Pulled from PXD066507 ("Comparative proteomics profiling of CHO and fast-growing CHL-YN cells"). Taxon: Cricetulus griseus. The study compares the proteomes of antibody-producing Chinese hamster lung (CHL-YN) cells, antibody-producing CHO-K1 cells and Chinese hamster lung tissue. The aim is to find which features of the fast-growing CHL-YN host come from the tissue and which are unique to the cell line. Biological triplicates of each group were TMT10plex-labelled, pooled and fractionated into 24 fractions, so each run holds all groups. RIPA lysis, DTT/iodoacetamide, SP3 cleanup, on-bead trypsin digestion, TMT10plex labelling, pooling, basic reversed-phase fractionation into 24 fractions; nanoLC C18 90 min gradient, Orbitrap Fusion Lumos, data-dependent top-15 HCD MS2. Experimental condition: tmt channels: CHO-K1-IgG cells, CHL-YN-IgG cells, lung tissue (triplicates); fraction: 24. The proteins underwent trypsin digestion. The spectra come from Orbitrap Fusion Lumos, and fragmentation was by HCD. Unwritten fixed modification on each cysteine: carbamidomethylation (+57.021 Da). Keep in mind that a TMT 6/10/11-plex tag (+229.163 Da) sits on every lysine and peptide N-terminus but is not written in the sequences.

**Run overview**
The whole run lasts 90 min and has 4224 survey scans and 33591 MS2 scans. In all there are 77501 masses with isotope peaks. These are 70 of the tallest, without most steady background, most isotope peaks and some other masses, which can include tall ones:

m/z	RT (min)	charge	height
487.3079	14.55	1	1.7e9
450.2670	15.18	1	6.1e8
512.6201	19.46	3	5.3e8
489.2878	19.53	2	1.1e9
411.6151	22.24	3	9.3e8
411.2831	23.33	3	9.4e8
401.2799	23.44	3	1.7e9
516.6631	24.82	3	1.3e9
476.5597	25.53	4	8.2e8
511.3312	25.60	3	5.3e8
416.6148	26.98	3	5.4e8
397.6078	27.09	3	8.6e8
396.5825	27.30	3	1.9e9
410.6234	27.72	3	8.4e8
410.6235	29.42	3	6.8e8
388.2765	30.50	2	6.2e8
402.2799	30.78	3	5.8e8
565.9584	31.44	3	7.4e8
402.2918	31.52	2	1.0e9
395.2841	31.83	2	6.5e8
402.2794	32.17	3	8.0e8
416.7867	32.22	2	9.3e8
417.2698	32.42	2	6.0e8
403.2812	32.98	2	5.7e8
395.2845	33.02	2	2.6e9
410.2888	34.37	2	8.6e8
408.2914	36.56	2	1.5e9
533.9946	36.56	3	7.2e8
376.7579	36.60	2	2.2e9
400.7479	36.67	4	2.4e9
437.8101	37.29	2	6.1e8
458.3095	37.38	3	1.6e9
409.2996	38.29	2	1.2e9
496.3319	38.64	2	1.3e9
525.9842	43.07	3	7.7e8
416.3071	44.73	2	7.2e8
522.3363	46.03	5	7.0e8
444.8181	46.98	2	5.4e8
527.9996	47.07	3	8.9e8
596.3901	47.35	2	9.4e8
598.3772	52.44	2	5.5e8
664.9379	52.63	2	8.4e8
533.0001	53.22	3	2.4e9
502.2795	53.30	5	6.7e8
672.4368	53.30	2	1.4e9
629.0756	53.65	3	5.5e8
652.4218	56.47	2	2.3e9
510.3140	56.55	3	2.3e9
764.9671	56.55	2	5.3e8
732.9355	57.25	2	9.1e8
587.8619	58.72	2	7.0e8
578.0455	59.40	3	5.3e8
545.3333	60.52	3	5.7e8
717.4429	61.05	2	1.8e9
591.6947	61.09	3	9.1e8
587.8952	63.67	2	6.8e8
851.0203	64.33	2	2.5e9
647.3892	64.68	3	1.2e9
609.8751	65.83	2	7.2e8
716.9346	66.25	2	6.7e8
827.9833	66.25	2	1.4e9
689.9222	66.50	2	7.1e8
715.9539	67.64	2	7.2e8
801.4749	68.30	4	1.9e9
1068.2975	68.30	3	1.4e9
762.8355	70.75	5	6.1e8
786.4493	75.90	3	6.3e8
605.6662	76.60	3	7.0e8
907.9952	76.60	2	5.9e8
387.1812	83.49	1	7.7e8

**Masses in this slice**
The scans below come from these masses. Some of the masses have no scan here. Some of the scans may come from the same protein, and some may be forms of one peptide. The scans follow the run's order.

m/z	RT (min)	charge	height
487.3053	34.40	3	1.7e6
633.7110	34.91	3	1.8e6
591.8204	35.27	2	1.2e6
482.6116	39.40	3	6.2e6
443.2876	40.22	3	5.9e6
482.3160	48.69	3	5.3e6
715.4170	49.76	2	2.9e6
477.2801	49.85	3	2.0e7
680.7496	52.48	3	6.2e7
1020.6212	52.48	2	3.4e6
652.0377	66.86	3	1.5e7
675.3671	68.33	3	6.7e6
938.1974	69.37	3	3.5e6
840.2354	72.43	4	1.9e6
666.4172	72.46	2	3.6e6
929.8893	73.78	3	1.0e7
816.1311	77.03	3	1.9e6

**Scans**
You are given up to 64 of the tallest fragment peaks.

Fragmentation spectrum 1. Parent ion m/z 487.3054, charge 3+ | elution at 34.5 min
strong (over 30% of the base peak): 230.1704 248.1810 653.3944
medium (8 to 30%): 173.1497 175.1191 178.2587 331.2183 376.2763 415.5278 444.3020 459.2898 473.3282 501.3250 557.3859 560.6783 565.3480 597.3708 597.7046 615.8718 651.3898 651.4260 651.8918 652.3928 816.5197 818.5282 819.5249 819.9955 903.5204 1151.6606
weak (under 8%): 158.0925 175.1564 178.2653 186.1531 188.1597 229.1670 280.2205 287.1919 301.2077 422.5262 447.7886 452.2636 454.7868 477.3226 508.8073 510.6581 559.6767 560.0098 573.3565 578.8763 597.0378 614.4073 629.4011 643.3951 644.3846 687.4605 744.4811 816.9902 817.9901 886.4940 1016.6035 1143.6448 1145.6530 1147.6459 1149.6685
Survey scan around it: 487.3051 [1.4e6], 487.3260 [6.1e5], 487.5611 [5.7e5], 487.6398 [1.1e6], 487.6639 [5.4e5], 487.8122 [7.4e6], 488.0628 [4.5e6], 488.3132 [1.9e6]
Hits:
1. TIIGQKGER (confidence 85%)
2. other (confidence 15%)
Source protein: Vigilin (Hdlbp, G3H4V0)
Assigned peaks:
m/z 230.17: cleaved tag
m/z 175.12: y1
m/z 444.30: b2
m/z 331.22: b1
m/z 557.39: b3
m/z 565.35: y8^2+
m/z 903.52: y6
m/z 614.41: b4
m/z 578.88: b7^2+
m/z 886.49: y6-NH3
m/z 643.40: b8^2+
m/z 508.81: y7^2+
m/z 1016.60: y7
m/z 158.09: y1-NH3
m/z 452.26: y6^2+

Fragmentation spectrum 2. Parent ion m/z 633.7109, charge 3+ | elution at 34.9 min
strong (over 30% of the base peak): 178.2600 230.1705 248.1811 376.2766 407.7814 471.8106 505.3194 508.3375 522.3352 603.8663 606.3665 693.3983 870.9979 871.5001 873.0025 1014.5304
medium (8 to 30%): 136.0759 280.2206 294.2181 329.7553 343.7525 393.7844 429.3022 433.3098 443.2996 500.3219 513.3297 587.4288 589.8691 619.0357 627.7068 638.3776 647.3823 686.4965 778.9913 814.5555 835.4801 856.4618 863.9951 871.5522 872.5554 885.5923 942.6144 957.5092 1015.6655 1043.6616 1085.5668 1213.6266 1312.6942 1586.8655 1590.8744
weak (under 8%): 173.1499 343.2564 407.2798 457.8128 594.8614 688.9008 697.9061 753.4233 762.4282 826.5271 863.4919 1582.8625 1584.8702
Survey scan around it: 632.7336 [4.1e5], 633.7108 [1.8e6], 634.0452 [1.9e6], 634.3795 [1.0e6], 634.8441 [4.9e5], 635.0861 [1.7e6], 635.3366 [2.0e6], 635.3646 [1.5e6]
Hits:
1. KVQAGTYSTEK (confidence 99%)
Source protein: Neuroguidin (Ngdn, G3HDG3)
Assigned peaks:
m/z 230.17: cleaved tag
m/z 407.78: b3^2+
m/z 693.40: y4
m/z 522.34: b6^2+
m/z 376.28: y1
m/z 606.37: y3
m/z 471.81: b5^2+
m/z 603.87: b7^2+
m/z 1014.53: y7
m/z 505.32: y2
m/z 856.46: y5
m/z 1085.57: y8
m/z 627.71: prec-H2O^3+
m/z 443.30: b4^2+
m/z 647.38: b8^2+
m/z 587.43: b1
m/z 294.22: b1^2+
m/z 814.56: b3
m/z 136.08: Imm-Y
m/z 343.75: b2^2+
m/z 1213.63: y9
m/z 513.33: b6-H2O^2+
m/z 638.38: b8-H2O^2+
m/z 1312.69: y10
m/z 686.50: b2
m/z 957.51: y6
m/z 1043.66: b6
m/z 1015.67: a6
m/z 885.59: b4
m/z 942.61: b5
m/z 688.90: b9-H2O^2+
m/z 594.86: b7-H2O^2+
m/z 697.91: b9^2+
m/z 762.43: b10^2+
m/z 753.42: b10-H2O^2+

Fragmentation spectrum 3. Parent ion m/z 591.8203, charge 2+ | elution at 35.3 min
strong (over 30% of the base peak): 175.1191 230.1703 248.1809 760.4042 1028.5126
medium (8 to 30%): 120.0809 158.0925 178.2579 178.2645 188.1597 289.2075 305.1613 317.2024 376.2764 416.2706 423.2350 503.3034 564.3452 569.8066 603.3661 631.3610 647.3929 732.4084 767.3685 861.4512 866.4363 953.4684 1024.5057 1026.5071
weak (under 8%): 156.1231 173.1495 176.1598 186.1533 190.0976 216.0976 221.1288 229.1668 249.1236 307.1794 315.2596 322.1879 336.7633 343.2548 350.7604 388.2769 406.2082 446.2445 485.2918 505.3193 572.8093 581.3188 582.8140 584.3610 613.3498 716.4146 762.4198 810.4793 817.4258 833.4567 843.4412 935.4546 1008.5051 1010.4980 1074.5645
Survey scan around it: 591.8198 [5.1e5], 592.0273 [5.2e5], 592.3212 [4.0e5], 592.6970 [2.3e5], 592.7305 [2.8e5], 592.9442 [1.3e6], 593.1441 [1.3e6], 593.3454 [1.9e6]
Hits:
1. SVSQETFR (confidence 99%)
Source protein: RING-type E3 ubiquitin transferase (I79_017502, G3I275)
Assigned peaks:
m/z 230.17: cleaved tag
m/z 175.12: y1
m/z 760.40: b5
m/z 631.36: b4
m/z 317.20: b1
m/z 423.24: y3
m/z 120.08: Imm-F
m/z 503.30: b3
m/z 416.27: b2
m/z 861.45: b6
m/z 767.37: y6
m/z 732.41: a5
m/z 866.44: y7
m/z 305.16: y2-NH3
m/z 158.09: y1-NH3
m/z 603.37: a4
m/z 289.21: a1
m/z 833.46: a6
m/z 322.19: y2
m/z 582.81: prec-H2O^2+
m/z 388.28: a2
m/z 613.35: b4-H2O
m/z 843.44: b6-H2O
m/z 485.29: b3-H2O
m/z 406.21: y3-NH3

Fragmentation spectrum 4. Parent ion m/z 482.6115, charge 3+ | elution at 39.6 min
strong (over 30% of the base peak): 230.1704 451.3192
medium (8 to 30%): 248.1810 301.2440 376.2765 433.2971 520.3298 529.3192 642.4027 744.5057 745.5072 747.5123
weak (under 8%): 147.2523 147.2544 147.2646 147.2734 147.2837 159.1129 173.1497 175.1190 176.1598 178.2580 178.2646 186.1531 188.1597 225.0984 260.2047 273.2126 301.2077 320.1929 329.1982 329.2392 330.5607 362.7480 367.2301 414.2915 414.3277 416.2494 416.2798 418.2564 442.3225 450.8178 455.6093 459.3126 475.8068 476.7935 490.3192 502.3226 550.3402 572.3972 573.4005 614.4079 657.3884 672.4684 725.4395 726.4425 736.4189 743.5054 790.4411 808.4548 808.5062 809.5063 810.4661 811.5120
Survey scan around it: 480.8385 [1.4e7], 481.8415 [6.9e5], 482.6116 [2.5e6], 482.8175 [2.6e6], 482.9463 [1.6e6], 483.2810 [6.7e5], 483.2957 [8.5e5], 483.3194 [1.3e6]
Hits:
1. ALDLM[+15.9949]HSGK (confidence 99%)
Source protein: S-(hydroxymethyl)glutathione dehydrogenase (Adh5, A0A061ILB4)
Assigned peaks:
m/z 230.17: cleaved tag
m/z 529.32: b3
m/z 520.33: y3
m/z 433.30: y2
m/z 642.40: b4
m/z 376.28: y1
m/z 725.44: b5-CH4SO
m/z 301.21: b1
m/z 414.29: b2
m/z 657.39: y4
m/z 329.20: y4^2+
m/z 273.21: a1
m/z 320.19: y4-H2O^2+
m/z 502.32: y3-H2O
m/z 614.41: a4

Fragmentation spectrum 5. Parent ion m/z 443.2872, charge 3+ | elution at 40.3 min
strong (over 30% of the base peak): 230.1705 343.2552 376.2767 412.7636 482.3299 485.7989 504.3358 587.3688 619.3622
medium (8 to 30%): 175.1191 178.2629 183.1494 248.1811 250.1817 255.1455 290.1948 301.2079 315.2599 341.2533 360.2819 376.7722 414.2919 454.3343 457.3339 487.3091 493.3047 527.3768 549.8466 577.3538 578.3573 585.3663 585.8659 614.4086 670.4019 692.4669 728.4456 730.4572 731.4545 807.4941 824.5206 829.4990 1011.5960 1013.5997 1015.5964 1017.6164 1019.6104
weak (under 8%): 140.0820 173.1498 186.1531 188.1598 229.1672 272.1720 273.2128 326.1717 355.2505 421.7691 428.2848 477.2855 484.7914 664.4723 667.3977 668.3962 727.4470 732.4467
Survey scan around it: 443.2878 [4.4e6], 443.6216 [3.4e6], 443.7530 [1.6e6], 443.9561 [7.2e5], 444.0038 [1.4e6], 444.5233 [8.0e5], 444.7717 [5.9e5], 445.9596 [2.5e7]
Hits:
1. LRPLDQK (confidence 99%)
Source protein: Neuroguidin (Ngdn, G3HDG3)
Assigned peaks:
m/z 230.17: cleaved tag
m/z 482.33: b2-NH3
m/z 412.76: b5^2+
m/z 504.34: y2
m/z 343.26: b1
m/z 376.28: y1
m/z 619.36: y3
m/z 487.31: y2-NH3
m/z 829.50: y5
m/z 315.26: a1
m/z 807.49: b5-NH3
m/z 290.19: b3-NH3^2+
m/z 824.52: b5
m/z 493.30: y6^2+
m/z 692.47: b4-NH3
m/z 250.18: b2^2+
m/z 732.45: y4
m/z 326.17: int PLD
m/z 484.79: y6-NH3^2+
m/z 355.25: b4^2+

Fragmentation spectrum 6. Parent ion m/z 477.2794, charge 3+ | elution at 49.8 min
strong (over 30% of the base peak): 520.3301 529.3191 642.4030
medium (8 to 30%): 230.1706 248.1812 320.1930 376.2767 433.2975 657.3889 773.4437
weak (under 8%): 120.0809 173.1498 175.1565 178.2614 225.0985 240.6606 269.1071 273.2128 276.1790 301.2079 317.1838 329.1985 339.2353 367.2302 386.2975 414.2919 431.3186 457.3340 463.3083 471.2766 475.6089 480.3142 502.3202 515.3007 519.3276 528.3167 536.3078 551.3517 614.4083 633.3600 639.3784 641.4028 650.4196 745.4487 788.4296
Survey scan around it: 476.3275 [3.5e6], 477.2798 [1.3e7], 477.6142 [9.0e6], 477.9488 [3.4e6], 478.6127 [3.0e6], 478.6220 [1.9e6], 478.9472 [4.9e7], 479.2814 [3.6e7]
Compared with scan 4, the neutral mass is about 16.00 Da lighter. The peaks in common include scan 4's b2, b3, b4, y1, y2, y3, y4 and y4^2+.
Hits:
1. ALDLMHSGK (confidence 99%)
Source protein: S-(hydroxymethyl)glutathione dehydrogenase (Adh5, A0A061ILB4)
Assigned peaks:
m/z 529.32: b3
m/z 520.33: y3
m/z 642.40: b4
m/z 433.30: y2
m/z 230.17: cleaved tag
m/z 773.44: b5
m/z 376.28: y1
m/z 657.39: y4
m/z 320.19: y4-H2O^2+
m/z 301.21: b1
m/z 414.29: b2
m/z 745.45: a5
m/z 329.20: y4^2+
m/z 614.41: a4
m/z 225.10: int HS
m/z 639.38: y4-H2O
m/z 502.32: y3-H2O
m/z 269.11: int MH
m/z 273.21: a1
m/z 788.43: y5
m/z 386.30: a2
m/z 471.28: prec-H2O^3+

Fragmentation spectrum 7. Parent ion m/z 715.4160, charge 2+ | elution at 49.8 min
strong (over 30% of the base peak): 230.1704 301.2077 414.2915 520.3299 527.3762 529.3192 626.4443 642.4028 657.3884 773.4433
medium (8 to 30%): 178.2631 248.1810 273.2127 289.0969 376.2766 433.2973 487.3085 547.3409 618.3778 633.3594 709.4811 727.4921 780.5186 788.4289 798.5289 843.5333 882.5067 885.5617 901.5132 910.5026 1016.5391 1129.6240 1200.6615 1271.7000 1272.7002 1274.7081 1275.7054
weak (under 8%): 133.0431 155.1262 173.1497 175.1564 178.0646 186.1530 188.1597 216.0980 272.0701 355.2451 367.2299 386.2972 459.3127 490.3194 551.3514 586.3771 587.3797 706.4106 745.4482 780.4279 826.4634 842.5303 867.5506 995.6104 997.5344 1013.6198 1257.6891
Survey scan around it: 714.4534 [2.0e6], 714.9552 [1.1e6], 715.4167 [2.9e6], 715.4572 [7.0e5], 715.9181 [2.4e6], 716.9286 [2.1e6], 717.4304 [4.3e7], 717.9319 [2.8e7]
Same neutral mass as scan 6, in a different charge state and at about the same time. The peaks in common include that scan's b3, b4, b5, y1, y2, y3, y4 and y5.
Hits:
1. ALDLMHSGK (confidence 99%)
Source protein: S-(hydroxymethyl)glutathione dehydrogenase (Adh5, A0A061ILB4)
Assigned peaks:
m/z 230.17: cleaved tag
m/z 529.32: b3
m/z 520.33: y3
m/z 657.39: y4
m/z 642.40: b4
m/z 301.21: b1
m/z 773.44: b5
m/z 414.29: b2
m/z 376.28: y1
m/z 901.51: y6
m/z 433.30: y2
m/z 788.43: y5
m/z 273.21: a1
m/z 910.50: b6
m/z 1016.54: y7
m/z 882.51: a6
m/z 1129.62: y8
m/z 386.30: a2
m/z 997.53: b7
m/z 745.45: a5
m/z 706.41: prec-H2O^2+
Probably co-isolated: ALLVTASQCQQPAGNK (3+), giving y2 490.32, b3 527.38, y3 547.34, y4 618.38, b4 626.44, b5 727.49, b6 798.53, b7 885.56, b8 1013.62

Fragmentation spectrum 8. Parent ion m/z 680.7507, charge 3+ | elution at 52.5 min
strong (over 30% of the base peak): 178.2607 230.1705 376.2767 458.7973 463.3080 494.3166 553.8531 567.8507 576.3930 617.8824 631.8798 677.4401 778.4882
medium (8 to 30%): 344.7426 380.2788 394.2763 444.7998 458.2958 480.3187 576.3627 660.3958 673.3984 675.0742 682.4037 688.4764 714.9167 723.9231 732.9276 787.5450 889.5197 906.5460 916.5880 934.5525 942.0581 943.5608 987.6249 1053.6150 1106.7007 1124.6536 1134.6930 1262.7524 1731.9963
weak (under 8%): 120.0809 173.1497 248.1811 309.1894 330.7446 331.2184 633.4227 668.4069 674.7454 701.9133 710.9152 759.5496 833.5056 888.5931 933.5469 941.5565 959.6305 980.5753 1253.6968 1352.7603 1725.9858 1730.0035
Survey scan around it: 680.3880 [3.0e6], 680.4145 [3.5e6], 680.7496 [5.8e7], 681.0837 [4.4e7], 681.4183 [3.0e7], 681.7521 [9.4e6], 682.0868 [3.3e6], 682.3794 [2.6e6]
Hits:
1. TKVEAFQTTISK (confidence 99%)
Source protein: Proteasome activator complex subunit 2 (Psme2, G3HDE3)
Assigned peaks:
m/z 463.31: y2
m/z 458.80: b4^2+
m/z 631.88: b7^2+
m/z 230.17: cleaved tag
m/z 494.32: b5^2+
m/z 778.49: y5
m/z 677.44: y4
m/z 567.85: b6^2+
m/z 576.39: y3
m/z 376.28: y1
m/z 673.40: b8-H2O^2+
m/z 916.59: b4
m/z 987.62: b5
m/z 723.92: b9-H2O^2+
m/z 906.55: y6
m/z 682.40: b8^2+
m/z 1134.69: b6
m/z 675.07: prec-NH3^3+
m/z 889.52: y6-NH3
m/z 344.74: b2^2+
m/z 1262.75: b7
m/z 1106.70: a6
m/z 732.93: b9^2+
m/z 394.28: b3^2+
m/z 1053.62: y7
m/z 787.55: b3
m/z 1124.65: y8
m/z 688.48: b2
m/z 959.63: a5
m/z 331.22: b1
m/z 120.08: Imm-F
m/z 888.59: a4
m/z 1253.70: y9
m/z 674.75: prec-H2O^3+
m/z 759.55: a3
m/z 1352.76: y10

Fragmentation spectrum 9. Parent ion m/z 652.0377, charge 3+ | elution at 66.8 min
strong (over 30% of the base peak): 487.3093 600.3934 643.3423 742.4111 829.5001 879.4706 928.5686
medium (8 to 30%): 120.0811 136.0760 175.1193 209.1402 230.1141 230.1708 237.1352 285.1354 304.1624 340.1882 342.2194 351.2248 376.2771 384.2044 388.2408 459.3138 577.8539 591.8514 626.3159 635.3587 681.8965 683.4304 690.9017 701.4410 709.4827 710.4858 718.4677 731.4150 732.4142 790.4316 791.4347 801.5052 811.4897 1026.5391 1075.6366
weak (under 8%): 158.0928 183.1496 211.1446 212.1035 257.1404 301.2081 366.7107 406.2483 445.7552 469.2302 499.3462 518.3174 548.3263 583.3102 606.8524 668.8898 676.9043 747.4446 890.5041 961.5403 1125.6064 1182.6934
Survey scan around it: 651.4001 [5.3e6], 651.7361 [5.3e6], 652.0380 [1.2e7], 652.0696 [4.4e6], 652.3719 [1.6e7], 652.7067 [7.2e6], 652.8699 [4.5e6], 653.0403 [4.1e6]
Hits:
1. ASVITQVFHVPLEER (confidence 99%)
Source protein: Vigilin (Hdlbp, G3H4V0)
Assigned peaks:
m/z 643.34: y5
m/z 600.39: b4
m/z 487.31: b3
m/z 829.50: b6
m/z 928.57: b7
m/z 742.41: y6
m/z 879.47: y7
m/z 701.44: b5
m/z 304.16: y2
m/z 120.08: Imm-F
m/z 1026.54: y8
m/z 230.17: cleaved tag
m/z 1075.64: b8
m/z 683.43: b5-H2O
m/z 175.12: y1
m/z 285.14: int FH
m/z 626.32: y5-NH3
m/z 811.49: b6-H2O
m/z 388.24: b2
m/z 209.14: int HV-CO
m/z 459.31: a3
m/z 384.20: int VFH
m/z 230.11: int TQ
m/z 237.14: int HV
m/z 801.51: a6
m/z 340.19: int PLE
m/z 1125.61: y9
m/z 211.14: int PL
m/z 183.15: int PL-CO
m/z 257.14: int FH-CO
m/z 890.50: b14^2+
m/z 301.21: b1
m/z 469.23: int PLEE
m/z 212.10: int TQ-H2O
m/z 606.85: b9^2+
m/z 158.09: y1-NH3

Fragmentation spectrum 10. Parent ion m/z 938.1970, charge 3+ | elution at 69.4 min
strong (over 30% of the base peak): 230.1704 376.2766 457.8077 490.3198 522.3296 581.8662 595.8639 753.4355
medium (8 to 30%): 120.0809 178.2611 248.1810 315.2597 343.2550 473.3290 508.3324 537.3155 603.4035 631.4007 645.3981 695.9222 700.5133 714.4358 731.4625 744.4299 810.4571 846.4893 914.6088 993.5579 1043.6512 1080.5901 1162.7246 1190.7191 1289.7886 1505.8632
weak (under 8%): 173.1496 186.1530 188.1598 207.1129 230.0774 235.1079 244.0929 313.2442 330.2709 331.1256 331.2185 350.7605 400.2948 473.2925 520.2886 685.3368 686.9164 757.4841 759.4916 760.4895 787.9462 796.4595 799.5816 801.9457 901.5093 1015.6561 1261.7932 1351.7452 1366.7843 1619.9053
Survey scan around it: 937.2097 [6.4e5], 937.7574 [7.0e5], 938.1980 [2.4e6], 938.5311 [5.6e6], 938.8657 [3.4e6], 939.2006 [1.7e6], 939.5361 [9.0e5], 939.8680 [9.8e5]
Hits:
1. IKVDEFVTDNLSFDQINK (confidence 99%)
Source protein: S-(hydroxymethyl)glutathione dehydrogenase (Adh5, A0A061ILB4)
Assigned peaks:
m/z 230.17: cleaved tag
m/z 457.81: b4^2+
m/z 595.86: b6^2+
m/z 522.33: b5^2+
m/z 753.44: b9^2+
m/z 490.32: y2
m/z 376.28: y1
m/z 645.40: b7^2+
m/z 731.46: y4
m/z 603.40: y3
m/z 1080.59: y7
m/z 914.61: b4
m/z 810.46: b10^2+
m/z 1190.72: b6
m/z 1043.65: b5
m/z 846.49: y5
m/z 714.44: y4-NH3
m/z 993.56: y6
m/z 120.08: Imm-F
m/z 343.26: b1
m/z 1162.72: a6
m/z 1289.79: b7
m/z 744.43: b9-H2O^2+
m/z 700.51: b2
m/z 695.92: b8^2+
m/z 1505.86: b9
m/z 315.26: a1
m/z 473.29: y2-NH3
m/z 801.95: b10-NH3^2+
m/z 686.92: b8-H2O^2+
m/z 799.58: b3
m/z 350.76: b2^2+
m/z 207.11: int SF-CO
m/z 235.11: int SF
m/z 1015.66: a5
m/z 1619.91: b10
m/z 244.09: int DQ
m/z 1261.79: a7
m/z 901.51: b12-H2O^2+
m/z 230.08: int DN
m/z 400.29: b3^2+
m/z 331.13: int TDN

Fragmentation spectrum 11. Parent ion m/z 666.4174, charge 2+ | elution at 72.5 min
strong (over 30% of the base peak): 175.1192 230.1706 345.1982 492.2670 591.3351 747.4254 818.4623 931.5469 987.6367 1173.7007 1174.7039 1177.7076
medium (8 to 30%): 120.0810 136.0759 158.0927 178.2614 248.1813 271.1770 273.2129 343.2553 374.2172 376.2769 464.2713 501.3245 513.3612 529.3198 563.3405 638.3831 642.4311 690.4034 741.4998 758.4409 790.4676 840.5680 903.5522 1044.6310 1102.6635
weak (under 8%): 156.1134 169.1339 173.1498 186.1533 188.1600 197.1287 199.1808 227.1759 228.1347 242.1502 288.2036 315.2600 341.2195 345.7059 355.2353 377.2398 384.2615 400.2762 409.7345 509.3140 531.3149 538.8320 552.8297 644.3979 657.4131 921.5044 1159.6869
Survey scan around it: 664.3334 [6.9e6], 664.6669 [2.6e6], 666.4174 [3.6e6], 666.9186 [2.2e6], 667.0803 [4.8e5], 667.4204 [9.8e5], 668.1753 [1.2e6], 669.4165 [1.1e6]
Hits:
1. DFVVGALILR (confidence 99%)
Source protein: Zinc finger CCHC domain-containing protein 3 isoform X2 (Zcchc3, A0A9J7G887)
Assigned peaks:
m/z 818.46: b6
m/z 230.17: cleaved tag
m/z 987.64: y9
m/z 931.55: b7
m/z 175.12: y1
m/z 747.43: b5
m/z 591.34: b3
m/z 345.20: b1
m/z 492.27: b2
m/z 741.50: y7
m/z 690.40: b4
m/z 840.57: y8
m/z 642.43: y6
m/z 1044.63: b8
m/z 271.18: y2-NH3
m/z 464.27: a2
m/z 120.08: Imm-F
m/z 563.34: a3
m/z 790.47: a6
m/z 903.55: a7
m/z 158.09: y1-NH3
m/z 288.20: y2
m/z 199.18: int LI-CO
m/z 242.15: int GAL
m/z 341.22: int VGAL
m/z 384.26: y3-NH3
m/z 227.18: int LI
m/z 355.24: int GALI
m/z 657.41: prec-H2O^2+
m/z 228.13: int VGA

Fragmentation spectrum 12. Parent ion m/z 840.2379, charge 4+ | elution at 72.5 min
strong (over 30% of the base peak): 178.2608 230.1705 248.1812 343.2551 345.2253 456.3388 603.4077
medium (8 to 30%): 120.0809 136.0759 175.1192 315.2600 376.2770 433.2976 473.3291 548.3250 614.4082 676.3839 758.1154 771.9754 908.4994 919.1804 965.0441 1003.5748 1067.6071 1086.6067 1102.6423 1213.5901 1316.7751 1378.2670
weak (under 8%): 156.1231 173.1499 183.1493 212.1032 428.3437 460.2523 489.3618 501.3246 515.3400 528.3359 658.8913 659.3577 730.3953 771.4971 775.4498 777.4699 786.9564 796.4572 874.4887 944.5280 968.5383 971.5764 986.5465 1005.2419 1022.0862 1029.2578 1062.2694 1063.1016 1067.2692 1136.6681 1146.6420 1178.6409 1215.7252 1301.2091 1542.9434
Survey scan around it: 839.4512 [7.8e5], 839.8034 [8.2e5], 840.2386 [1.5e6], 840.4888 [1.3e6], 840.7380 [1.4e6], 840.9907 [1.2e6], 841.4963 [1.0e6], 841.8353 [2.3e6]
Hits:
1. IIFPAAEDKEQDLITIVGKEDAVR (confidence 99%)
Source protein: Vigilin (Hdlbp, G3H4V0)
Assigned peaks:
m/z 230.17: cleaved tag
m/z 343.26: b1
m/z 456.34: b2
m/z 603.41: b3
m/z 345.23: y3
m/z 908.50: b12^2+
m/z 175.12: y1
m/z 315.26: a1
m/z 1316.78: y10
m/z 1102.64: y8
m/z 120.08: Imm-F
m/z 1003.57: y7
m/z 919.18: y21^3+
m/z 771.98: y12^2+
m/z 758.12: y16^3+
m/z 1378.27: y21^2+
m/z 965.04: b13^2+
m/z 1086.61: b8
m/z 1215.73: y9
m/z 460.25: y4
m/z 659.36: int GKED
m/z 1005.24: b21^3+
m/z 658.89: y10^2+
m/z 786.96: b10^2+
m/z 730.40: int DKEQ
m/z 771.50: b5
m/z 986.55: y7-NH3
m/z 971.58: b7
m/z 1542.94: y12
m/z 1136.67: y16^2+
m/z 428.34: a2
m/z 1063.10: b15-H2O^2+
m/z 796.46: y17^3+

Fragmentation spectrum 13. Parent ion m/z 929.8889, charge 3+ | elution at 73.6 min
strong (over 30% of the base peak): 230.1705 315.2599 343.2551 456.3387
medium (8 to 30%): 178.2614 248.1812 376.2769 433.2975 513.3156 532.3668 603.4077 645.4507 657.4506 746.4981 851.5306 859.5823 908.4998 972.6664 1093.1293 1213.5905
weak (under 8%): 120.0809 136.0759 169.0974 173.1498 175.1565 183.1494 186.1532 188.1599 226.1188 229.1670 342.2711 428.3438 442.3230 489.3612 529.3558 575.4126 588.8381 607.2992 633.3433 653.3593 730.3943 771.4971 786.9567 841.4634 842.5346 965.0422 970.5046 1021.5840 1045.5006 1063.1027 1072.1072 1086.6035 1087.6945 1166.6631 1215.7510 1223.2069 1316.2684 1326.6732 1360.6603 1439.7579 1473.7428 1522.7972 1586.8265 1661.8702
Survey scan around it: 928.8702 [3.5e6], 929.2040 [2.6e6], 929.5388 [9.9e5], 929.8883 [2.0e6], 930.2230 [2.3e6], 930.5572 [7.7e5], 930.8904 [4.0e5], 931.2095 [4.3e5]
Compared with scan 12, this peptide measures about 570.28 Da lighter. Shared peaks include scan 12's b1, b2, b3, b5, b8, b10^2+, b12^2+ and b13^2+. Shifted by that mass: scan 12's y7 to 433.30 (y2 here), y8 to 532.37 (y3 here), y9 to 645.45 (y4 here), y10 to 746.50 (y5 here), y12 to 972.67 (y7 here).
Hits:
1. IIFPAAEDKEQDLITIVGK (confidence 99%)
Source protein: Vigilin (Hdlbp, G3H4V0)
Assigned peaks:
m/z 230.17: cleaved tag
m/z 343.26: b1
m/z 456.34: b2
m/z 315.26: a1
m/z 433.30: y2
m/z 603.41: b3
m/z 532.37: y3
m/z 908.50: b12^2+
m/z 746.50: y5
m/z 376.28: y1
m/z 972.67: y7
m/z 645.45: y4
m/z 851.53: y11^2+
m/z 1093.13: y16^2+
m/z 859.58: y6
m/z 1086.60: b8
m/z 575.41: a3
m/z 428.34: a2
m/z 965.04: b13^2+
m/z 730.39: int DKEQ
m/z 771.50: b5
m/z 120.08: Imm-F
m/z 1063.10: b15-H2O^2+
m/z 1166.66: y17^2+
m/z 1087.69: y8
m/z 1072.11: b15^2+
m/z 786.96: b10^2+
m/z 1021.58: b14^2+
m/z 1223.21: y18^2+
m/z 169.10: int PA
m/z 842.53: b6
m/z 1215.75: y9
m/z 841.46: int PAAEDK

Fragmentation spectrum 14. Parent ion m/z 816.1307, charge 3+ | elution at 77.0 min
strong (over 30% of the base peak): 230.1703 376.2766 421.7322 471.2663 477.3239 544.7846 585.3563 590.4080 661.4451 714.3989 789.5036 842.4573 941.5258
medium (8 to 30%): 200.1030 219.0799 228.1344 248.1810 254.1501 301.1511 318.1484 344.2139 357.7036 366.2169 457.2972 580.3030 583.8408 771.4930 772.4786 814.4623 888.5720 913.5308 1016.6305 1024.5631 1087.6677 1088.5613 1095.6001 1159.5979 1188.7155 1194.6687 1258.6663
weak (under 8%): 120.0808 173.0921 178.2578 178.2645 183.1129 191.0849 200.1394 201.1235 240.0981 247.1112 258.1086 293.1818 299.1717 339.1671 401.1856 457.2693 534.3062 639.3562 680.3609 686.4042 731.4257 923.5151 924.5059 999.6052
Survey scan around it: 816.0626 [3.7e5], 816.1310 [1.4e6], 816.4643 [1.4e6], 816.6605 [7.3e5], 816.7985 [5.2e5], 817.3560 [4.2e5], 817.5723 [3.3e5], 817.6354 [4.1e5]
Hits:
1. NLQEQVM[+15.9949]AVTAQVQALTK (confidence 99%)
Source protein: Neuroguidin (Ngdn, G3HDG3)
Assigned peaks:
m/z 842.46: b5
m/z 477.32: y2
m/z 941.53: b6
m/z 376.28: y1
m/z 661.45: y4
m/z 590.41: y3
m/z 789.50: y5
m/z 230.17: cleaved tag
m/z 585.36: b3
m/z 714.40: b4
m/z 1159.60: b8
m/z 888.57: y6
m/z 1088.56: b7
m/z 457.30: b2
m/z 1024.56: b7-CH4SO
m/z 772.48: y5-NH3
m/z 1095.60: b8-CH4SO
m/z 1188.72: y9
m/z 814.46: a5
m/z 913.53: a6
m/z 200.10: int AQ
m/z 1258.67: b9
m/z 1016.63: y7
m/z 219.08: int M[+15.9949]A
m/z 318.15: int VM[+15.9949]A
m/z 228.13: int QV
m/z 771.49: y5-H2O
m/z 301.15: int TAQ
m/z 344.21: b1
m/z 1194.67: b9-CH4SO
m/z 1087.67: y8
m/z 183.11: int VT-H2O
m/z 923.52: b6-H2O
m/z 173.09: int TA
m/z 201.12: int VT
m/z 299.17: int AQV
m/z 191.08: int M[+15.9949]A-CO
m/z 999.61: y7-NH3
m/z 247.11: int VM[+15.9949]
m/z 924.51: b6-NH3
m/z 258.11: int QE
m/z 686.40: a4
m/z 200.14: int QV-CO
m/z 240.10: int QE-H2O

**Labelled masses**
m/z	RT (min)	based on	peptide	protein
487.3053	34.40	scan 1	TIIGQKGER	Hdlbp
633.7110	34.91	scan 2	KVQAGTYSTEK	Ngdn
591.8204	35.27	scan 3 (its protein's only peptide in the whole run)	SVSQETFR	RING-type E3 ubiquitin transferase (G3I275) (rests on one peptide)
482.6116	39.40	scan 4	ALDLM[+15.9949]HSGK	Adh5
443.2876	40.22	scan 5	LRPLDQK	Ngdn
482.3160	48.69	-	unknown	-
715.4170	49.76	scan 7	ALDLMHSGK	Adh5
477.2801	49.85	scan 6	ALDLMHSGK	Adh5
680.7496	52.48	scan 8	TKVEAFQTTISK	Psme2
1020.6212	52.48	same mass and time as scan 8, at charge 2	TKVEAFQTTISK	Psme2
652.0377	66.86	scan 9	ASVITQVFHVPLEER	Hdlbp
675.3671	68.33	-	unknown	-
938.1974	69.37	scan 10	IKVDEFVTDNLSFDQINK	Adh5
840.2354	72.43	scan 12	IIFPAAEDKEQDLITIVGKEDAVR	Hdlbp
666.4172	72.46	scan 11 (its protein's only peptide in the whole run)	DFVVGALILR	Zcchc3 (rests on one peptide)
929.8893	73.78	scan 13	IIFPAAEDKEQDLITIVGK	Hdlbp
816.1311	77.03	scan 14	NLQEQVM[+15.9949]AVTAQVQALTK	Ngdn

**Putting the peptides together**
- Scans 1, 9, 12 and 13: 4 peptides of Vigilin (Hdlbp, G3H4V0). These scans cover residues 73-87, 521-529 and 761-784 of its 1268 residues.
- Scans 2, 5 and 14: 3 peptides of Neuroguidin (Ngdn, G3HDG3). These scans cover residues 20-48 and 99-105 of its 315 residues.
- Scans 4, 6, 7 and 10: 2 peptides of S-(hydroxymethyl)glutathione dehydrogenase (Adh5, A0A061ILB4). These scans cover residues 340-366 of its 374 residues.